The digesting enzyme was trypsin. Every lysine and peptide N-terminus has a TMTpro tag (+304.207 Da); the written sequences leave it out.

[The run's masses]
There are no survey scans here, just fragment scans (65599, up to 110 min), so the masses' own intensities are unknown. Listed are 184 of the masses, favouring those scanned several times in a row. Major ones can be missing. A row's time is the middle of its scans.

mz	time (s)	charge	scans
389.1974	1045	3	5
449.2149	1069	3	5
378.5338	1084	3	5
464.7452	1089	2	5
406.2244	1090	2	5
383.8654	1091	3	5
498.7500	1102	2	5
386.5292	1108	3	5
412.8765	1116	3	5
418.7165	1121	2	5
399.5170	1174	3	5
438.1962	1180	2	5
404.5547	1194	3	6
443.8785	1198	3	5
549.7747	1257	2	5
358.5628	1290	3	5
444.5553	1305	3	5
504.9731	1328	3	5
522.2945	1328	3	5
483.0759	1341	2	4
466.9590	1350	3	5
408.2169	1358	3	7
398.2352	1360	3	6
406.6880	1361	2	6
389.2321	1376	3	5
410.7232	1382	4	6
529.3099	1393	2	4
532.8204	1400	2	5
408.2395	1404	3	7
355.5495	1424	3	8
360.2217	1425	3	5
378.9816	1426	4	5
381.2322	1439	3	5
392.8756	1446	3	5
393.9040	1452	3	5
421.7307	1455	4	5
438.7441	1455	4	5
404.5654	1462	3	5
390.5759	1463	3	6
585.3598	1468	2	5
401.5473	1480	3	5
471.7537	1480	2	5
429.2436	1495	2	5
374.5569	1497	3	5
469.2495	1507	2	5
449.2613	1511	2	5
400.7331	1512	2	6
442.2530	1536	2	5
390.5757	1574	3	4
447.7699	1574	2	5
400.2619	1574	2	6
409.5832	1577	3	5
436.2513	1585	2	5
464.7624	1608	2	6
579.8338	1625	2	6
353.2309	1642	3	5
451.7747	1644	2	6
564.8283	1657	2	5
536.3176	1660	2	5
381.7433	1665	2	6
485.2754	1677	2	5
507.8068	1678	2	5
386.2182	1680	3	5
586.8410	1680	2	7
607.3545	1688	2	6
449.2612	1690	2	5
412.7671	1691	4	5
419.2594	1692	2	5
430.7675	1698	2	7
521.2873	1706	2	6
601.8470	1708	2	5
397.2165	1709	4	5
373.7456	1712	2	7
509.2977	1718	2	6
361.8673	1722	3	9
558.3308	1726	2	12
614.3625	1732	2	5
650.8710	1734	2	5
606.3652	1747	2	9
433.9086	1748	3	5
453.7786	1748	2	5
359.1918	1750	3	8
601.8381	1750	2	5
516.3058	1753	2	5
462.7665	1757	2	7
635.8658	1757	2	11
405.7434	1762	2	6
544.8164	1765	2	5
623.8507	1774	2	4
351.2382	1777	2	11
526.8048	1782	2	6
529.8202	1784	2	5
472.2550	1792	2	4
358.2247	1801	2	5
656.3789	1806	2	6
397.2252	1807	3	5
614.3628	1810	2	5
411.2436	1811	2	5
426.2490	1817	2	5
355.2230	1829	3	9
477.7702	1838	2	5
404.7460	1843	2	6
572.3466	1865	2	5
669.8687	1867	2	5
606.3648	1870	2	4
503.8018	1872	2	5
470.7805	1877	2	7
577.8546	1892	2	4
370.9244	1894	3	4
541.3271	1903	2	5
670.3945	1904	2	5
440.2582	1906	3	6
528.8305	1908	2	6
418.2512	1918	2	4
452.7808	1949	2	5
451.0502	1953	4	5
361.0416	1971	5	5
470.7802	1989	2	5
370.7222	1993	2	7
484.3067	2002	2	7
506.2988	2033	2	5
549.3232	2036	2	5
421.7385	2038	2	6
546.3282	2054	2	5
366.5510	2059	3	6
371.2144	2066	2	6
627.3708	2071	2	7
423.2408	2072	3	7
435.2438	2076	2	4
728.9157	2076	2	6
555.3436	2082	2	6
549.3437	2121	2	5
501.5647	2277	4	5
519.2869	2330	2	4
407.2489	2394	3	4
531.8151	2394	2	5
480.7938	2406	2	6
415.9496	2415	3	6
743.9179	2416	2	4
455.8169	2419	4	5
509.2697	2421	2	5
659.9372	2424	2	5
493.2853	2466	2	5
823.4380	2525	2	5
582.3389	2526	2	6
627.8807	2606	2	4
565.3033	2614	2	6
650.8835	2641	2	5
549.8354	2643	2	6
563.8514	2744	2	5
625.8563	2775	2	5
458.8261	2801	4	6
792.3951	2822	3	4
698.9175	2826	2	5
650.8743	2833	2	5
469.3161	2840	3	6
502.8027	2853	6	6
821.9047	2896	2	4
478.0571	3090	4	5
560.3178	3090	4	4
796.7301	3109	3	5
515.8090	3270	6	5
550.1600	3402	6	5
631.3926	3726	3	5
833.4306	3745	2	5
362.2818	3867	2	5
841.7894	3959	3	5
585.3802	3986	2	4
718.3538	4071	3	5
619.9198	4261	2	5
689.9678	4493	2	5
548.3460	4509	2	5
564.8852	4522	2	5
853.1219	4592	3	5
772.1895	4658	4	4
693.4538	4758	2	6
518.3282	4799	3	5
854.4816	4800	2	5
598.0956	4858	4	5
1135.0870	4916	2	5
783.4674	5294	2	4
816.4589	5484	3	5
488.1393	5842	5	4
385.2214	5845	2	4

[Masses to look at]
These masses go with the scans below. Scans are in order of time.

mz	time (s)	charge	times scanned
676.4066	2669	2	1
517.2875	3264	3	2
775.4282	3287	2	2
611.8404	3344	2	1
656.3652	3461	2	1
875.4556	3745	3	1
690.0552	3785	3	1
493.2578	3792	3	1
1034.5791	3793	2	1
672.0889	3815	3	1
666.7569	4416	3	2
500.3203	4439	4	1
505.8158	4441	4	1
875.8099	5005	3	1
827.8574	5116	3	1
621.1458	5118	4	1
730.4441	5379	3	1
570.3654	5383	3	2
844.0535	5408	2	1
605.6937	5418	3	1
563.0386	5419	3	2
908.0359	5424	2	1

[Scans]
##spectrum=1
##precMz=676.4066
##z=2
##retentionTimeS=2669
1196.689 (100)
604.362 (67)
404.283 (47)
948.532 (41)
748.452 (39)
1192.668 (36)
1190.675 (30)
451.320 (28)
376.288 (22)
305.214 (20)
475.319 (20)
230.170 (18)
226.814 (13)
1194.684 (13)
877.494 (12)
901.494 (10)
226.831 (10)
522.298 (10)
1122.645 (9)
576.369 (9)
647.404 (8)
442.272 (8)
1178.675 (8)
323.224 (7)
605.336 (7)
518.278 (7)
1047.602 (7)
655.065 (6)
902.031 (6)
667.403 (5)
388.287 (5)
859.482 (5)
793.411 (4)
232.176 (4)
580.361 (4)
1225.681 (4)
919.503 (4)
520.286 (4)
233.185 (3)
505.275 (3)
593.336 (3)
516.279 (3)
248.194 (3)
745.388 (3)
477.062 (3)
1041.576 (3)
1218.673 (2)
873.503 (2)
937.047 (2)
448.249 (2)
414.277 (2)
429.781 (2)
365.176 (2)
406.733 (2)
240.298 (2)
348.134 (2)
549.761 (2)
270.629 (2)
Best hit: VAEAPEK (fairly high)
Explained peaks:
451.320,y1
580.361,y2
748.452,y4
877.494,y5
948.532,y6
404.283,b1
475.319,b2
604.362,b3
901.494,b6
859.482,y5-H2O
376.288,a1
576.369,a3
873.503,a6
667.403,prec-H2O++
305.214,tag ion

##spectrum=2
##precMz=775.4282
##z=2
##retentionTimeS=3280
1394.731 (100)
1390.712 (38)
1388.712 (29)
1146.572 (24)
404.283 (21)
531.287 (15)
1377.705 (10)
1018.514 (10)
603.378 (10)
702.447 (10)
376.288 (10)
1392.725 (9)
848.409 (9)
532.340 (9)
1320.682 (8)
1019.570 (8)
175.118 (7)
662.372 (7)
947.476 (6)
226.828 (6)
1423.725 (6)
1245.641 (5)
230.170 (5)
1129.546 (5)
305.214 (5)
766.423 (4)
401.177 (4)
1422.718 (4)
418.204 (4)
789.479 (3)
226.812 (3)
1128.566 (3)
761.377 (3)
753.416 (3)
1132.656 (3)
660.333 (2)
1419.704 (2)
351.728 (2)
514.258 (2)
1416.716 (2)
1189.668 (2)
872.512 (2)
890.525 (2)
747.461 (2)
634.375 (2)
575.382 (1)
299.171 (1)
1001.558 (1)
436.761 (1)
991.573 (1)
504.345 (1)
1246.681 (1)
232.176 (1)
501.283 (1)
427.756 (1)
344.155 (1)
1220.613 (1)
Best hit: VQAVSTELGGER (high)
Explained peaks:
175.118,y1
418.204,y4
531.287,y5
660.333,y6
761.377,y7
848.409,y8
947.476,y9
1018.514,y10
1146.572,y11
404.283,b1
532.340,b2
603.378,b3
702.447,b4
789.479,b5
890.525,b6
1019.570,b7
1132.656,b8
1189.668,b9
1246.681,b10
344.155,y3-NH3
401.177,y4-NH3
514.258,y5-NH3
1128.566,y11-H2O
1129.546,y11-NH3
872.512,b6-H2O
1001.558,b7-H2O
376.288,a1
504.345,a2
575.382,a3
991.573,a7
766.423,prec-H2O++
299.171,QAV internal
305.214,tag ion

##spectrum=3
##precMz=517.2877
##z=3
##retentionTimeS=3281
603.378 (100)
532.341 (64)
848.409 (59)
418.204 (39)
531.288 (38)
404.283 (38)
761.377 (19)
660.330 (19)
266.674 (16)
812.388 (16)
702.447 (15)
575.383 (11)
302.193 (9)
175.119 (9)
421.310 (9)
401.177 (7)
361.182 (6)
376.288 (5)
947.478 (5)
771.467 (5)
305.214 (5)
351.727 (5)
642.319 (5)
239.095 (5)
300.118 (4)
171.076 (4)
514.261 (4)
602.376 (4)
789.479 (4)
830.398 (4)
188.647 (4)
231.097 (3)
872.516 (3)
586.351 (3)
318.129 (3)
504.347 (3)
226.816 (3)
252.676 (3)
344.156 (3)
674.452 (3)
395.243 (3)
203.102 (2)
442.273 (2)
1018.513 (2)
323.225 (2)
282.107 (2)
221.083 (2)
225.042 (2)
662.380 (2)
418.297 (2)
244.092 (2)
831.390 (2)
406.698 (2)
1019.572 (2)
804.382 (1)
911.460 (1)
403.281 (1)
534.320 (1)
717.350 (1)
The same neutral mass as scan 2, at another charge and at about the same time. Shared peaks include that scan's y1, y4, y5, y6, y7, y8, y9 and y10.
Best hit: VQAVSTELGGER (high)
Explained peaks:
175.119,y1
361.182,y3
418.204,y4
531.288,y5
660.330,y6
761.377,y7
848.409,y8
947.478,y9
1018.513,y10
404.283,b1
532.341,b2
603.378,b3
702.447,b4
789.479,b5
1019.572,b7
344.156,y3-NH3
401.177,y4-NH3
514.261,y5-NH3
642.319,y6-H2O
830.398,y8-H2O
831.390,y8-NH3
586.351,b3-NH3
771.467,b5-H2O
872.516,b6-H2O
376.288,a1
504.347,a2
575.383,a3
674.452,a4
203.102,TE-CO internal
231.097,TE internal
244.092,GGE internal
300.118,STE-H2O internal
318.129,STE internal
305.214,tag ion

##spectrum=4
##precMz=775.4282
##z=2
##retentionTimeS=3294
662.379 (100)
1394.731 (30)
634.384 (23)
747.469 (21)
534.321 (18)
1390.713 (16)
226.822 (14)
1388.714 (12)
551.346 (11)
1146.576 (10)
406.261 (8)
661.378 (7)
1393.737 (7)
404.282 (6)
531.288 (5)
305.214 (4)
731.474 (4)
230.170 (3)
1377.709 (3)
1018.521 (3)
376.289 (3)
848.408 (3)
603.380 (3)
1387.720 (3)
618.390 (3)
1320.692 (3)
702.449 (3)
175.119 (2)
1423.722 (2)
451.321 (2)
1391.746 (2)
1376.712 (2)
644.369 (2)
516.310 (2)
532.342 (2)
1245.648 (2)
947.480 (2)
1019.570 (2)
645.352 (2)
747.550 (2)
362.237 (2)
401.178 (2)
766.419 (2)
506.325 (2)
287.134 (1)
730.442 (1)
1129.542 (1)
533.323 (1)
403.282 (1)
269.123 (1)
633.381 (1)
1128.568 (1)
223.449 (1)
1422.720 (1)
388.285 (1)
The same precursor as scan 2 and at about the same time. Recurring here: that scan's b4, b7, y1, y5, y8, y9, y10 and y11.
Best hit: VQAVSTELGGER (fairly high)
Explained peaks:
175.119,y1
531.288,y5
848.408,y8
947.480,y9
1018.521,y10
1146.576,y11
404.282,b1
532.342,b2
603.380,b3
702.449,b4
1019.570,b7
287.134,y2-NH3
401.178,y4-NH3
1128.568,y11-H2O
1129.542,y11-NH3
376.289,a1
766.419,prec-H2O++
305.214,tag ion

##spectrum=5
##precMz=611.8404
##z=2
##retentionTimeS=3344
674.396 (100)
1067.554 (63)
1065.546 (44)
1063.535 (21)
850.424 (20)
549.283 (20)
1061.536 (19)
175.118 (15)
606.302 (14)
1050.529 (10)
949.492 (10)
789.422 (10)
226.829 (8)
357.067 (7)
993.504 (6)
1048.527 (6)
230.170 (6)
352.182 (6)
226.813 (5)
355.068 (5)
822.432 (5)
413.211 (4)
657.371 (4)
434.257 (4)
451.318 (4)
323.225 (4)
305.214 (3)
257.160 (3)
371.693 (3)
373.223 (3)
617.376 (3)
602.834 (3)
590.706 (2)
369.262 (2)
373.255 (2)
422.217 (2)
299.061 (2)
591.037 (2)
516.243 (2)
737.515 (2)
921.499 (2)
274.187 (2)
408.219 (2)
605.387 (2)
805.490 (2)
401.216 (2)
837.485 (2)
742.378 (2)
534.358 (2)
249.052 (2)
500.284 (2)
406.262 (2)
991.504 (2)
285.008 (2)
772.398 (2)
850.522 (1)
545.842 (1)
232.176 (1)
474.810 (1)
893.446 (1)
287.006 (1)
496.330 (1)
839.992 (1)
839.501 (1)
Best hit: EDGPFVVR (high)
Explained peaks:
175.118,y1
274.187,y2
373.255,y3
617.376,y5
674.396,y6
789.422,y7
434.257,b1
549.283,b2
606.302,b3
850.424,b5
949.492,b6
257.160,y2-NH3
657.371,y6-NH3
772.398,y7-NH3
406.262,a1
822.432,a5
921.499,a6
602.834,prec-H2O++
401.216,GPFV internal
305.214,tag ion

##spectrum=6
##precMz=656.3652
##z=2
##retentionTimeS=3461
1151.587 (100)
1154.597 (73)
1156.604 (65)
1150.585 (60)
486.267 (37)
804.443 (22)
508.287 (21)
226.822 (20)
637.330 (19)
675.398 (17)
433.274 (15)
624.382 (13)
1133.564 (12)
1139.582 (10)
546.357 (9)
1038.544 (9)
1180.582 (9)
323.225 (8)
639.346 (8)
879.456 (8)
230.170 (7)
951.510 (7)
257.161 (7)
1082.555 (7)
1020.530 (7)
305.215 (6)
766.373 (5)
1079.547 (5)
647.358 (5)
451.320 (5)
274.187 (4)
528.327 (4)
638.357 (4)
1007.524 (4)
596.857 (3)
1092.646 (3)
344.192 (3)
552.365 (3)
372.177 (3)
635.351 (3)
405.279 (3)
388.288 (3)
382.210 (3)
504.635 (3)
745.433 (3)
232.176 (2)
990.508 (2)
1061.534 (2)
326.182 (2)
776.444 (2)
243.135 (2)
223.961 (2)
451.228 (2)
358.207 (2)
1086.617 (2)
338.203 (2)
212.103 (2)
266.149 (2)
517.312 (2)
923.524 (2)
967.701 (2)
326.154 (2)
Best hit: QIEEFSVR (high)
Explained peaks:
274.187,y2
508.287,y4
637.330,y5
766.373,y6
879.456,y7
433.274,b1
546.357,b2
675.398,b3
804.443,b4
951.510,b5
1038.544,b6
257.161,y2-NH3
344.192,y3-NH3
1020.530,b6-H2O
405.279,a1
776.444,a4
647.358,prec-H2O++
372.177,IEE internal
305.215,tag ion

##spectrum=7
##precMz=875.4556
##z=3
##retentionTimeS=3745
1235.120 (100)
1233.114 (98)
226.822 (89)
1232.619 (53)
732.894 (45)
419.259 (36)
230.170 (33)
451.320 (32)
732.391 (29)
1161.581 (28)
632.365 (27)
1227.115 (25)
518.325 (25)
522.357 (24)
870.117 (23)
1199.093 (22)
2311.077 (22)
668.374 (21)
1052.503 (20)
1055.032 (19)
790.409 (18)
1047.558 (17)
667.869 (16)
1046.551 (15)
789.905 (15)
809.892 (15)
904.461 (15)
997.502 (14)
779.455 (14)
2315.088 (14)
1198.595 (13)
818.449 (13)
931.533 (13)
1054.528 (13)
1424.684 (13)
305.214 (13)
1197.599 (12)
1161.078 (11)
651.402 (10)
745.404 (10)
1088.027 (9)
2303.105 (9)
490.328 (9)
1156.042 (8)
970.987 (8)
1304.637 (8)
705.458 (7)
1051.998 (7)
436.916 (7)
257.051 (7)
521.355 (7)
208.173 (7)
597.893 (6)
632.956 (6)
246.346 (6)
Best hit: NVNWLDDEGRDQVQEAK (high)
Explained peaks:
451.320,y1
522.357,y2
651.402,y3
779.455,y4
667.869,y9++
732.391,y10++
789.905,y11++
419.259,b1
518.325,b2
632.365,b3
818.449,b4
931.533,b5
1046.551,b6
1161.581,b7
809.892,b11++
1051.998,b15++
490.328,a2
305.214,tag ion
668.374,y9++ isotope
732.894,y10++ isotope
790.409,y11++ isotope
1047.558,b6 isotope

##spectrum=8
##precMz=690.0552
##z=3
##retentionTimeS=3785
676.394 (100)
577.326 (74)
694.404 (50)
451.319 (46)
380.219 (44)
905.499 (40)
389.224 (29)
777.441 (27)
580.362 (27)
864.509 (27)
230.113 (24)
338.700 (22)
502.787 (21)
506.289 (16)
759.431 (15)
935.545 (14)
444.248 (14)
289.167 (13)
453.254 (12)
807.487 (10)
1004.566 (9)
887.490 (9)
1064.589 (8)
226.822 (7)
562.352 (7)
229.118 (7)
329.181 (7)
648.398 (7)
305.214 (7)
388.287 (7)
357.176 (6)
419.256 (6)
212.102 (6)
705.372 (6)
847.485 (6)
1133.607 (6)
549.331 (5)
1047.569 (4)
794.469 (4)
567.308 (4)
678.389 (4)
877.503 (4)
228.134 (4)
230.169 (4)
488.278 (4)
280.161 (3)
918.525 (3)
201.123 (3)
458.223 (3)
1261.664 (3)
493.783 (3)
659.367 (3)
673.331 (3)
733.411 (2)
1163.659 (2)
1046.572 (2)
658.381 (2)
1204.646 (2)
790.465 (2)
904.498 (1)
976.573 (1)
Best hit: NSAVTQVEAGLNEK (high)
Explained peaks:
451.319,y1
580.362,y2
694.404,y3
807.487,y4
864.509,y5
935.545,y6
1064.589,y7
1163.659,y8
419.256,b1
506.289,b2
577.326,b3
676.394,b4
777.441,b5
905.499,b6
1004.566,b7
1133.607,b8
1204.646,b9
1261.664,b10
562.352,y2-H2O
338.700,y3-H2O++
790.465,y4-NH3
847.485,y5-NH3
918.525,y6-NH3
1046.572,y7-H2O
1047.569,y7-NH3
488.278,b2-H2O
658.381,b4-H2O
659.367,b4-NH3
759.431,b5-H2O
887.490,b6-H2O
549.331,a3
648.398,a4
877.503,a6
976.573,a7
201.123,VT internal
212.102,TQ-H2O internal
228.134,QV internal
229.118,VE internal
230.113,TQ internal
329.181,VTQ internal
357.176,QVE internal
458.223,TQVE internal
305.214,tag ion

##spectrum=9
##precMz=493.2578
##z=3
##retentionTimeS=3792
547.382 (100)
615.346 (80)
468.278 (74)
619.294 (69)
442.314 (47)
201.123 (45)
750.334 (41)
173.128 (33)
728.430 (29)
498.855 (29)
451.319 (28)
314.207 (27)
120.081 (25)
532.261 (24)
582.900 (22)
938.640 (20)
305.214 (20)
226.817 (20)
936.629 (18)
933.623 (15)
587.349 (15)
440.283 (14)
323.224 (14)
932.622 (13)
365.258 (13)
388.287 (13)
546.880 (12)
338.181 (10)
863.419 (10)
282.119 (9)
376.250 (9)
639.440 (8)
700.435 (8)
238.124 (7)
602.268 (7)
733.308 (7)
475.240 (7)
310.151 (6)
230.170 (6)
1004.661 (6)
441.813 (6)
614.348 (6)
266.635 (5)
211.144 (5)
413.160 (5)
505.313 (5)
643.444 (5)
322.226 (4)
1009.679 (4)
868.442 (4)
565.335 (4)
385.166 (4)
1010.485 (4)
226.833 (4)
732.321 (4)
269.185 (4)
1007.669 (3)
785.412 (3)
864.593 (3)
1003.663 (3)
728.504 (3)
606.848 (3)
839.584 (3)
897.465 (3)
Best hit: YFLMSGHYR (high)
Explained peaks:
338.181,y2
475.240,y3
238.124,y3++
532.261,y4
266.635,y4++
619.294,y5
310.151,y5++
750.334,y6
863.419,y7
1010.485,y8
468.278,b1
615.346,b2
728.430,b3
602.268,y5-NH3
732.321,y6-H2O
733.308,y6-NH3
440.283,a1
587.349,a2
700.435,a3
282.119,SGH internal
413.160,MSGH internal
120.081,immonium F
305.214,tag ion

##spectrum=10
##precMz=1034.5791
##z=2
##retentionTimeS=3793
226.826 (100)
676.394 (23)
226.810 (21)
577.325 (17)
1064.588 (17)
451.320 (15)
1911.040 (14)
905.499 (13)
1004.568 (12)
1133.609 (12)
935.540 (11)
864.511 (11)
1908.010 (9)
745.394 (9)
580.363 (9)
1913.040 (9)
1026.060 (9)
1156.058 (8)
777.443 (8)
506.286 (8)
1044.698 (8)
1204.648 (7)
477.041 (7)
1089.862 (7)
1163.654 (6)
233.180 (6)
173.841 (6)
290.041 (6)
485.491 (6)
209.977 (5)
The same neutral mass as scan 8, at another charge and at about the same time. The peaks in common include that scan's b8, b9, y1, y2, y5, y6, y7 and y8.
Best hit: NSAVTQVEAGLNEK (high)
Explained peaks:
451.320,y1
580.363,y2
864.511,y5
935.540,y6
1064.588,y7
1163.654,y8
506.286,b2
577.325,b3
676.394,b4
777.443,b5
905.499,b6
1004.568,b7
1133.609,b8
1204.648,b9
1026.060,prec-NH3++

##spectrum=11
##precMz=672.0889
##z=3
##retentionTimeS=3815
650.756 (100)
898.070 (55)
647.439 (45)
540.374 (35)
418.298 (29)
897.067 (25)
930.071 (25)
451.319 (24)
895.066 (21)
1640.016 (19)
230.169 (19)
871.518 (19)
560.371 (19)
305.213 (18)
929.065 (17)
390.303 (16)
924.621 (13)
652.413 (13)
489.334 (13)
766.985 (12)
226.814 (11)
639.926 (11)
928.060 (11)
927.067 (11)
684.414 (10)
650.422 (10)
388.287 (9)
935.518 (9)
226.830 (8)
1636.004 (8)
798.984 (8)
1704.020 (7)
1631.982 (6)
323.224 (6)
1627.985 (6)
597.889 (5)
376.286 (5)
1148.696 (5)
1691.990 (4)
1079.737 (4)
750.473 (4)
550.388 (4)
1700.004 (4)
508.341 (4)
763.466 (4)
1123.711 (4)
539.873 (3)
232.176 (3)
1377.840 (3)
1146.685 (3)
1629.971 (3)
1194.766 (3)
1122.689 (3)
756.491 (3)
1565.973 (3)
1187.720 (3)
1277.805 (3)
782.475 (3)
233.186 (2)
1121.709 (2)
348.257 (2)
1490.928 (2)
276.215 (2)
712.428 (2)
Best hit: IAALM[Oxidation]DKPVK (high)
Explained peaks:
451.319,y1
550.388,y2
647.439,y3
1079.737,y4
540.374,y4++
1194.766,y5
597.889,y5++
763.466,y8++
798.984,y9++
418.298,b1
489.334,b2
560.371,b3
935.518,b6
684.414,b7++
782.475,b9++
1277.805,y6-CH4SO
766.985,y9-CH4SO++
756.491,b5-CH4SO
871.518,b6-CH4SO
390.303,a1
650.756,prec-CH4SO+++
305.213,tag ion

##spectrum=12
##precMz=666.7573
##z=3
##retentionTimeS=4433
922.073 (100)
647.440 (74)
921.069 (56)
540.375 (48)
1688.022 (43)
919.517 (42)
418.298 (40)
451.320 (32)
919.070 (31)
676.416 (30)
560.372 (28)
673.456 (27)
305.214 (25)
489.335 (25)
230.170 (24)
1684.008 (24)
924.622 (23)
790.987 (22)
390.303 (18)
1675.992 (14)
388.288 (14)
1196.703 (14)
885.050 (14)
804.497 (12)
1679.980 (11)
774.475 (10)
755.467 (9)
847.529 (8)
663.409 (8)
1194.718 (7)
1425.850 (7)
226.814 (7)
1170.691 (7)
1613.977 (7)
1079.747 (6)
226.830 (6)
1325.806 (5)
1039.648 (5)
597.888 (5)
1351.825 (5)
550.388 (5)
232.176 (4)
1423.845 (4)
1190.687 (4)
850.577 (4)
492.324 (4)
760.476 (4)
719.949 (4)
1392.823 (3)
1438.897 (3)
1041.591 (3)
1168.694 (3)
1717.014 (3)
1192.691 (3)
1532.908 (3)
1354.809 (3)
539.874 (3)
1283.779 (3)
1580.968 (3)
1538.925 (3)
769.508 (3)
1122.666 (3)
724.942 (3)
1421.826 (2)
Relative to scan 11, this peptide measures about 15.99 Da lighter. The peaks in common include that scan's b2, b3, y1, y2, y3, y4, y4++ and y5++. Shifted by that mass, divided by the ion's charge: scan 11's b6 to 919.517, b7++ to 676.416, b9++ to 774.475, y8++ to 755.467, y9++ to 790.987.
Best hit: IAALMDKPVK (high)
Explained peaks:
451.320,y1
550.388,y2
647.440,y3
1079.747,y4
540.375,y4++
597.888,y5++
1325.806,y6
663.409,y6++
1438.897,y7
719.949,y7++
755.467,y8++
1580.968,y9
790.987,y9++
418.298,b1
489.335,b2
560.372,b3
673.456,b4
804.497,b5
919.517,b6
1351.825,b7
676.416,b7++
724.942,b8++
774.475,b9++
390.303,a1
305.214,tag ion

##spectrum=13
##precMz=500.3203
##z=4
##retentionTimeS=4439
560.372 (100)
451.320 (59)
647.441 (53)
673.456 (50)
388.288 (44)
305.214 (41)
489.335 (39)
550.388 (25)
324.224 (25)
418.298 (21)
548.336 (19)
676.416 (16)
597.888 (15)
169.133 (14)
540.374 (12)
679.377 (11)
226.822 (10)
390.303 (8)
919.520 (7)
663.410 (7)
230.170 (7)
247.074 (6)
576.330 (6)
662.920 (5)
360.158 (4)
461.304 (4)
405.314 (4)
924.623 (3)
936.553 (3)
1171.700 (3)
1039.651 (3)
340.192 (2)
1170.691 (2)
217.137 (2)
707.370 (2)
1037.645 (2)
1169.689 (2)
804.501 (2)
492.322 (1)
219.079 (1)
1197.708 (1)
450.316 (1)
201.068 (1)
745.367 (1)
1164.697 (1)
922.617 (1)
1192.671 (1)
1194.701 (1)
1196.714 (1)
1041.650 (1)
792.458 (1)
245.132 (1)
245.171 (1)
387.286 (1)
The same neutral mass as scan 12, at another charge and at about the same time. The peaks in common include that scan's b6, b7++, y1, y2, y3, y4++, y5++ and y6++.
Best hit: IAALMDKPVK (high)
Explained peaks:
451.320,y1
550.388,y2
647.441,y3
324.224,y3++
540.374,y4++
597.888,y5++
663.410,y6++
418.298,b1
489.335,b2
560.372,b3
673.456,b4
804.501,b5
919.520,b6
676.416,b7++
390.303,a1
217.137,LM-CO internal
219.079,MD-CO internal
245.132,LM internal
247.074,MD internal
360.158,LMD internal
548.336,DK internal
679.377,MDK internal
792.458,LMDK internal
305.214,tag ion

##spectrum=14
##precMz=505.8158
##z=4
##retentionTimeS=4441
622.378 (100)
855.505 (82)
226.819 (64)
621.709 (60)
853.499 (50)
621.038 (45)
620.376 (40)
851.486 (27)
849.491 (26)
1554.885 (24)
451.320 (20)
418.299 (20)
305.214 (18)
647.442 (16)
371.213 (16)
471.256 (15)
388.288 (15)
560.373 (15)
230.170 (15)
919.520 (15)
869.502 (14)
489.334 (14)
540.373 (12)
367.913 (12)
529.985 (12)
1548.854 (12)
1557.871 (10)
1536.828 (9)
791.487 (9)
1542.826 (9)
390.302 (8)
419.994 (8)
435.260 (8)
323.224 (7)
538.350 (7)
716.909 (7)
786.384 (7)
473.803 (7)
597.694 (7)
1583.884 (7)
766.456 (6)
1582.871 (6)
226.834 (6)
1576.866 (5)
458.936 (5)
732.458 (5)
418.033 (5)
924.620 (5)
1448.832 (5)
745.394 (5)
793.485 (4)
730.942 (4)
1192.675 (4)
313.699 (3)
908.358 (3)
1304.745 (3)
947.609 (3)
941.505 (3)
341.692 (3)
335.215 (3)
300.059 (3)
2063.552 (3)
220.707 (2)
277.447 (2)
Best hit: IAALMDKPVK, carrying a sodium ion in place of a proton (+21.982 Da) at an undetermined site (low)
Explained peaks:
451.320,y1
647.442,y3
540.373,y4++
730.942,y7++
766.456,y8++
418.299,b1
489.334,b2
560.373,b3
941.505,b6
390.302,a1
305.214,tag ion

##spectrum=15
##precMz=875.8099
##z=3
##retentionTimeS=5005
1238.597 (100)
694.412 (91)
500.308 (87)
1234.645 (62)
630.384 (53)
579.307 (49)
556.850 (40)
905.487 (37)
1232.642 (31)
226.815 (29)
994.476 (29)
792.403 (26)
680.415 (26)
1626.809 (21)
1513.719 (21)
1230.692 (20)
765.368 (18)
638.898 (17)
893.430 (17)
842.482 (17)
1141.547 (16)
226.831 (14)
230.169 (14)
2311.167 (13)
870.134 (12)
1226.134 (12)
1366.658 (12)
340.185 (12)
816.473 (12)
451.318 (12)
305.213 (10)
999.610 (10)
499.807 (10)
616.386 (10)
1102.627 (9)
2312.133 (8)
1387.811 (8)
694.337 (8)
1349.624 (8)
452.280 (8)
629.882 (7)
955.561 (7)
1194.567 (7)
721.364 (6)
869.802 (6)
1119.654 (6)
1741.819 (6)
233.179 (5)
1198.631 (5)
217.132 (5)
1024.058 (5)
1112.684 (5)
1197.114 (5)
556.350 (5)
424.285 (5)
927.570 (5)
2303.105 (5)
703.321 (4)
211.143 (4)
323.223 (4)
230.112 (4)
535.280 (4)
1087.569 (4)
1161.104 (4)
Best hit: FKDIFQPFTQADTTTTR (high)
Explained peaks:
579.307,y5
694.337,y6
765.368,y7
893.430,y8
994.476,y9
1141.547,y10
1238.597,y11
1366.658,y12
1513.719,y13
1626.809,y14
1741.819,y15
1087.569,y16++
452.280,b1
999.610,b3
500.308,b3++
1112.684,b4
556.850,b4++
630.384,b5++
1387.811,b6
694.412,b6++
816.473,b8++
1024.058,b12++
1349.624,y12-NH3
424.285,a1
869.802,prec-H2O+++
870.134,prec-NH3+++
230.112,TQ internal
305.213,tag ion

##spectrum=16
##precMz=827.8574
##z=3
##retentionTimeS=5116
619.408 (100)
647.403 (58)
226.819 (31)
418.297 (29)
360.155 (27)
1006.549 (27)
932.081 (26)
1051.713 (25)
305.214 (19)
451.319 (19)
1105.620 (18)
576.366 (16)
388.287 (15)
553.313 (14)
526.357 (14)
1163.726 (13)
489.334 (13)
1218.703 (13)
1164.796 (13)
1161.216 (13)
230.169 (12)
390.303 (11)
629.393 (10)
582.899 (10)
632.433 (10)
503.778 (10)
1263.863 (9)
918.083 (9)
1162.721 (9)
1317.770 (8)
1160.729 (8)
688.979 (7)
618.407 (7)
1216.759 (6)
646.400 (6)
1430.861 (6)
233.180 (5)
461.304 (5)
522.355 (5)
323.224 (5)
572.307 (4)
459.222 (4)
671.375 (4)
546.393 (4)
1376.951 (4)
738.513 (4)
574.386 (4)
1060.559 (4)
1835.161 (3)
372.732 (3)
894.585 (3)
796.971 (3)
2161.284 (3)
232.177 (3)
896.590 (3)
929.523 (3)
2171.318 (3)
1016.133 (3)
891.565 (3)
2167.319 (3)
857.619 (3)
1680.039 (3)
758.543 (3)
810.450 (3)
Best hit: IASAPFDVIVIKPAK (high)
Explained peaks:
451.319,y1
522.355,y2
619.408,y3
1051.713,y4
526.357,y4++
1164.796,y5
582.899,y5++
1263.863,y6
632.433,y6++
1376.951,y7
688.979,y7++
738.513,y8++
1835.161,y11
918.083,y11++
418.297,b1
489.334,b2
576.366,b3
647.403,b4
1006.549,b7
1105.620,b8
1218.703,b9
1317.770,b10
1430.861,b11
932.081,b12++
1016.133,b14++
574.386,y5-NH3++
629.393,b4-H2O
390.303,a1
360.155,PFD internal
459.222,PFDV internal
546.393,IK internal
572.307,PFDVI internal
671.375,PFDVIV internal
758.543,IVIK internal
305.214,tag ion

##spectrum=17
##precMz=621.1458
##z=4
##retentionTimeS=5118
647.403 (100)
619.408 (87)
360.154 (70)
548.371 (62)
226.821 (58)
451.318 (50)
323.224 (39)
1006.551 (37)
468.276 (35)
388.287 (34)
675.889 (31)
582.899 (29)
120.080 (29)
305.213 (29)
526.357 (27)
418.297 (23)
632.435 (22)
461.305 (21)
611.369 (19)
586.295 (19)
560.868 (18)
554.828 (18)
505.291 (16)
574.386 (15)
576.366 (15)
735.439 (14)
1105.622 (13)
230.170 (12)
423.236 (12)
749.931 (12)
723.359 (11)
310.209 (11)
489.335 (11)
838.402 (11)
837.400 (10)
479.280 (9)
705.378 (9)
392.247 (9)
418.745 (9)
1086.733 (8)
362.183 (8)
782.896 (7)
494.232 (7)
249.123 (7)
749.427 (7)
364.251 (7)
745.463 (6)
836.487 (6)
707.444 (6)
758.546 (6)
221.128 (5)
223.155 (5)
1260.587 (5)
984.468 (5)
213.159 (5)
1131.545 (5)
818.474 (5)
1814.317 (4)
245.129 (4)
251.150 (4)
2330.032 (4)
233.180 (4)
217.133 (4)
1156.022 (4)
The same neutral mass as scan 16, in a different charge state and at about the same time. Recurring here: that scan's b4, b7, b8, y1, y3, y4++, y5++ and y6++.
Best hit: IASAPFDVIVIKPAK (high)
Explained peaks:
451.318,y1
619.408,y3
310.209,y3++
526.357,y4++
582.899,y5++
632.435,y6++
418.297,b1
489.335,b2
576.366,b3
647.403,b4
1006.551,b7
1105.622,b8
574.386,y5-NH3++
548.371,a3
213.159,VI internal
217.133,PF-CO internal
245.129,PF internal
360.154,PFD internal
758.546,IVIK internal
120.080,immonium F
305.213,tag ion

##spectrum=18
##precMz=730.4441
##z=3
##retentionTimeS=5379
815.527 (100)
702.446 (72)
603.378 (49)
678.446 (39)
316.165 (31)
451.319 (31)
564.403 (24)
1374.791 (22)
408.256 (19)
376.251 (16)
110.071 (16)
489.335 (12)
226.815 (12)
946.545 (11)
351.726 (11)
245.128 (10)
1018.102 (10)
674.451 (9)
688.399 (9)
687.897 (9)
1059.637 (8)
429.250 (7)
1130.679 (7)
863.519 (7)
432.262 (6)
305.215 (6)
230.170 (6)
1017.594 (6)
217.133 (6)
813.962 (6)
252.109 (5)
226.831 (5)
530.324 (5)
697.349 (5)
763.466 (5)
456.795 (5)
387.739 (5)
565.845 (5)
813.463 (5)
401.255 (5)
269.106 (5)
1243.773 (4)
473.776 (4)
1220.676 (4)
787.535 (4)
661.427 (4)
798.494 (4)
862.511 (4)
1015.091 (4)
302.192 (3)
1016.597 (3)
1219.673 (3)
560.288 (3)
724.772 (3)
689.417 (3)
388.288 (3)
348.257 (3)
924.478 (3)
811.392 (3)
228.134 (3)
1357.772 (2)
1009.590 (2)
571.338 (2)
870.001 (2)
Best hit: AINVIPFALMHNLK (high)
Explained peaks:
451.319,y1
564.403,y2
678.446,y3
408.256,y4++
946.545,y5
473.776,y5++
687.897,y9++
376.251,b1
489.335,b2
603.378,b3
702.446,b4
815.527,b5
1130.679,b8
1243.773,b9
813.463,b12++
870.001,b13++
348.257,a1
674.451,a4
787.535,a5
724.772,prec-NH3+++
217.133,PF-CO internal
228.134,IN internal
245.128,PF internal
252.109,HN internal
269.106,MH internal
316.165,PFA internal
429.250,IPFA internal
560.288,PFALM internal
697.349,PFALMH internal
110.071,immonium H
305.215,tag ion
688.399,y9++ isotope
813.962,b12++ isotope

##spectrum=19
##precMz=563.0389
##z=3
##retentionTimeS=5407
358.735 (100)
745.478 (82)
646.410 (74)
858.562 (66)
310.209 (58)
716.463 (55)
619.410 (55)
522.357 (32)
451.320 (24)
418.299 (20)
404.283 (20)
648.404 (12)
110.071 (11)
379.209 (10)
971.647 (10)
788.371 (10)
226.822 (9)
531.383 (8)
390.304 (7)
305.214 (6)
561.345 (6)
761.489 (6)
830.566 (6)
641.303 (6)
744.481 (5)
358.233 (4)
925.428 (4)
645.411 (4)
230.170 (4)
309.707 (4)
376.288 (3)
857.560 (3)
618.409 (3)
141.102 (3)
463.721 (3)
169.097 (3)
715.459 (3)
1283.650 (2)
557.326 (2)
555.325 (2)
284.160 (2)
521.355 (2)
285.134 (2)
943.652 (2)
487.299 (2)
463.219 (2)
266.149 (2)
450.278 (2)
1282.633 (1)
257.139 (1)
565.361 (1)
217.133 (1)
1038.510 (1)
Best hit: ILDVLIPPAK (high)
Explained peaks:
451.320,y1
522.357,y2
619.410,y3
310.209,y3++
716.463,y4
358.735,y4++
521.355,y7++
418.299,b1
531.383,b2
646.410,b3
745.478,b4
858.562,b5
971.647,b6
390.304,a1
618.409,a3
830.566,a5
943.652,a6
141.102,PA-CO internal
169.097,PA internal
266.149,PPA internal
305.214,tag ion

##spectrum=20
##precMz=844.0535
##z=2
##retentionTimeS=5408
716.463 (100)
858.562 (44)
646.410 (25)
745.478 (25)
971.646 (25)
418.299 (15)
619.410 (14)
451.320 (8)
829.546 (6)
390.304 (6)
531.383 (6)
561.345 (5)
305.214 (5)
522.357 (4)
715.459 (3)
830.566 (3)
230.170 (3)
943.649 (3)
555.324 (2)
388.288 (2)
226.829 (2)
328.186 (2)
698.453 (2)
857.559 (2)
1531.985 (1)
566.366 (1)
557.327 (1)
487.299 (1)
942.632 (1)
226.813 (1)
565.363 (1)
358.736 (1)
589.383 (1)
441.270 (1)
The same neutral mass as scan 19, at another charge and at about the same time. Shared peaks include scan 19's b3, b4, b5, b6, y1, y2, y3 and y4.
Best hit: ILDVLIPPAK (high)
Explained peaks:
451.320,y1
522.357,y2
619.410,y3
716.463,y4
829.546,y5
942.632,y6
418.299,b1
531.383,b2
646.410,b3
745.478,b4
858.562,b5
971.646,b6
698.453,y4-H2O
390.304,a1
830.566,a5
943.649,a6
328.186,LDV internal
441.270,LDVL internal
305.214,tag ion

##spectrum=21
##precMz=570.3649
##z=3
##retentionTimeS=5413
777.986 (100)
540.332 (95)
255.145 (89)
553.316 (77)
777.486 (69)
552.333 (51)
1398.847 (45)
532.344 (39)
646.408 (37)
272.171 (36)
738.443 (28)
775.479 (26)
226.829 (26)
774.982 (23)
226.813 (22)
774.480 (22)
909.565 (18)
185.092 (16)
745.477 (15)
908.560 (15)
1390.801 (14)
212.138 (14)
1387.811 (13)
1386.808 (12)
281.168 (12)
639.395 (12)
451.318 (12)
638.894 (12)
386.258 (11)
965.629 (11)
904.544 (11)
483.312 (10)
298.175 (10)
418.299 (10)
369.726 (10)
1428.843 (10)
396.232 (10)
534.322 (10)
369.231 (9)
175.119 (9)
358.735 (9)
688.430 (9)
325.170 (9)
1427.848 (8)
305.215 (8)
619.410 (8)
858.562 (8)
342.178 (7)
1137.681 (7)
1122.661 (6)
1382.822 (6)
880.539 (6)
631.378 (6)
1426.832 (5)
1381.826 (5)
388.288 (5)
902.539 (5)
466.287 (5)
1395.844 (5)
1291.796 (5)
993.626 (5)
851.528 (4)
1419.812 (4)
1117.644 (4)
Best hit: no peptide assigned

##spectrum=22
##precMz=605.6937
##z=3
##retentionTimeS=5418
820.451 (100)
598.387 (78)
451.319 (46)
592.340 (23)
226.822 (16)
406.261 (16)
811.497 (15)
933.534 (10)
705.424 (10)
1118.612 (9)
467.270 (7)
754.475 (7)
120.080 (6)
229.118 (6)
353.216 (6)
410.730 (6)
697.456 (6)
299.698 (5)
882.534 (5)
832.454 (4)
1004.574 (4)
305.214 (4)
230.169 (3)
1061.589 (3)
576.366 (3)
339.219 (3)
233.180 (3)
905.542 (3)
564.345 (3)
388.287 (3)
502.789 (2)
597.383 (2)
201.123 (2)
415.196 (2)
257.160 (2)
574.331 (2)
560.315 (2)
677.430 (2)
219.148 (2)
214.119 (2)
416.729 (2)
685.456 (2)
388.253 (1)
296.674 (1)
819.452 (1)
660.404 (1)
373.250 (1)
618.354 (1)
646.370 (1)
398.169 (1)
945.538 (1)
Best hit: TWLDLAGGVFK (high)
Explained peaks:
451.319,y1
598.387,y2
299.698,y2++
697.456,y3
754.475,y4
811.497,y5
882.534,y6
406.261,b1
592.340,b2
705.424,b3
820.451,b4
933.534,b5
1004.574,b6
1061.589,b7
1118.612,b8
574.331,b2-H2O
564.345,a2
677.430,a3
905.542,a5
201.123,LD-CO internal
214.119,GGV internal
229.118,LD internal
415.196,WLD internal
120.080,immonium F
305.214,tag ion

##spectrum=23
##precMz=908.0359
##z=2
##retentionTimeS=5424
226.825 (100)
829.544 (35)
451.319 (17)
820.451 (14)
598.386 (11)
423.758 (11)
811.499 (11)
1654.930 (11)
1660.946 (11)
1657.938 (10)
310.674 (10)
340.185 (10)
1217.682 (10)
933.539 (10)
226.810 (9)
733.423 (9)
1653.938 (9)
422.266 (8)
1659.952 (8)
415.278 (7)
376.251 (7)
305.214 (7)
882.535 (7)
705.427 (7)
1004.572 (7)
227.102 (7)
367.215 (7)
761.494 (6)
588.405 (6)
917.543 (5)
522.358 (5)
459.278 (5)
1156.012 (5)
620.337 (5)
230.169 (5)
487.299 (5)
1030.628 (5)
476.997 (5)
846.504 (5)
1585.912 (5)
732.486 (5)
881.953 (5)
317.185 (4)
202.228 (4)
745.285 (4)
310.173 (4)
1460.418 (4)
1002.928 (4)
The same neutral mass as scan 22, in a different charge state and at about the same time. Recurring here: scan 22's b3, b4, b5, b6, y1, y2, y5 and y6.
Best hit: TWLDLAGGVFK (high)
Explained peaks:
451.319,y1
598.386,y2
811.499,y5
882.535,y6
705.427,b3
820.451,b4
933.539,b5
1004.572,b6
1217.682,b9
305.214,tag ion
Probably mixed in: APM[Oxidation]ILALANPEPEILPPLAK [z=3] - y2 522.358, b3 620.337, b4 733.423, y5 829.544, b5 846.504, b6 917.543, b7 1030.628

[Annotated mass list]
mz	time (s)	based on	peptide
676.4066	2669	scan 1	VAEAPEK
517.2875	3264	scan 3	VQAVSTELGGER
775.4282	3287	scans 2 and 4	VQAVSTELGGER
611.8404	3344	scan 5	EDGPFVVR
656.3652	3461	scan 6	QIEEFSVR
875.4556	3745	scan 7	NVNWLDDEGRDQVQEAK
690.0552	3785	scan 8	NSAVTQVEAGLNEK
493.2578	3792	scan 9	YFLMSGHYR
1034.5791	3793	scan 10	NSAVTQVEAGLNEK
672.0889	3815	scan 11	IAALM[Oxidation]DKPVK
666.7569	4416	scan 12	IAALMDKPVK
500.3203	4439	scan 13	IAALMDKPVK
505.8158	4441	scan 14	IAALMDKPVK with a sodium ion in place of a proton (+21.982 Da) (unlocalised) (only a guess)
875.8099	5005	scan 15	FKDIFQPFTQADTTTTR
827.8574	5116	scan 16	IASAPFDVIVIKPAK
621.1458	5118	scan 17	IASAPFDVIVIKPAK
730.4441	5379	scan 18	AINVIPFALMHNLK
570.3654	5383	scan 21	not assigned
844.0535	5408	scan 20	ILDVLIPPAK
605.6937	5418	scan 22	TWLDLAGGVFK
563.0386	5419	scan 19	ILDVLIPPAK
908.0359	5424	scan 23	TWLDLAGGVFK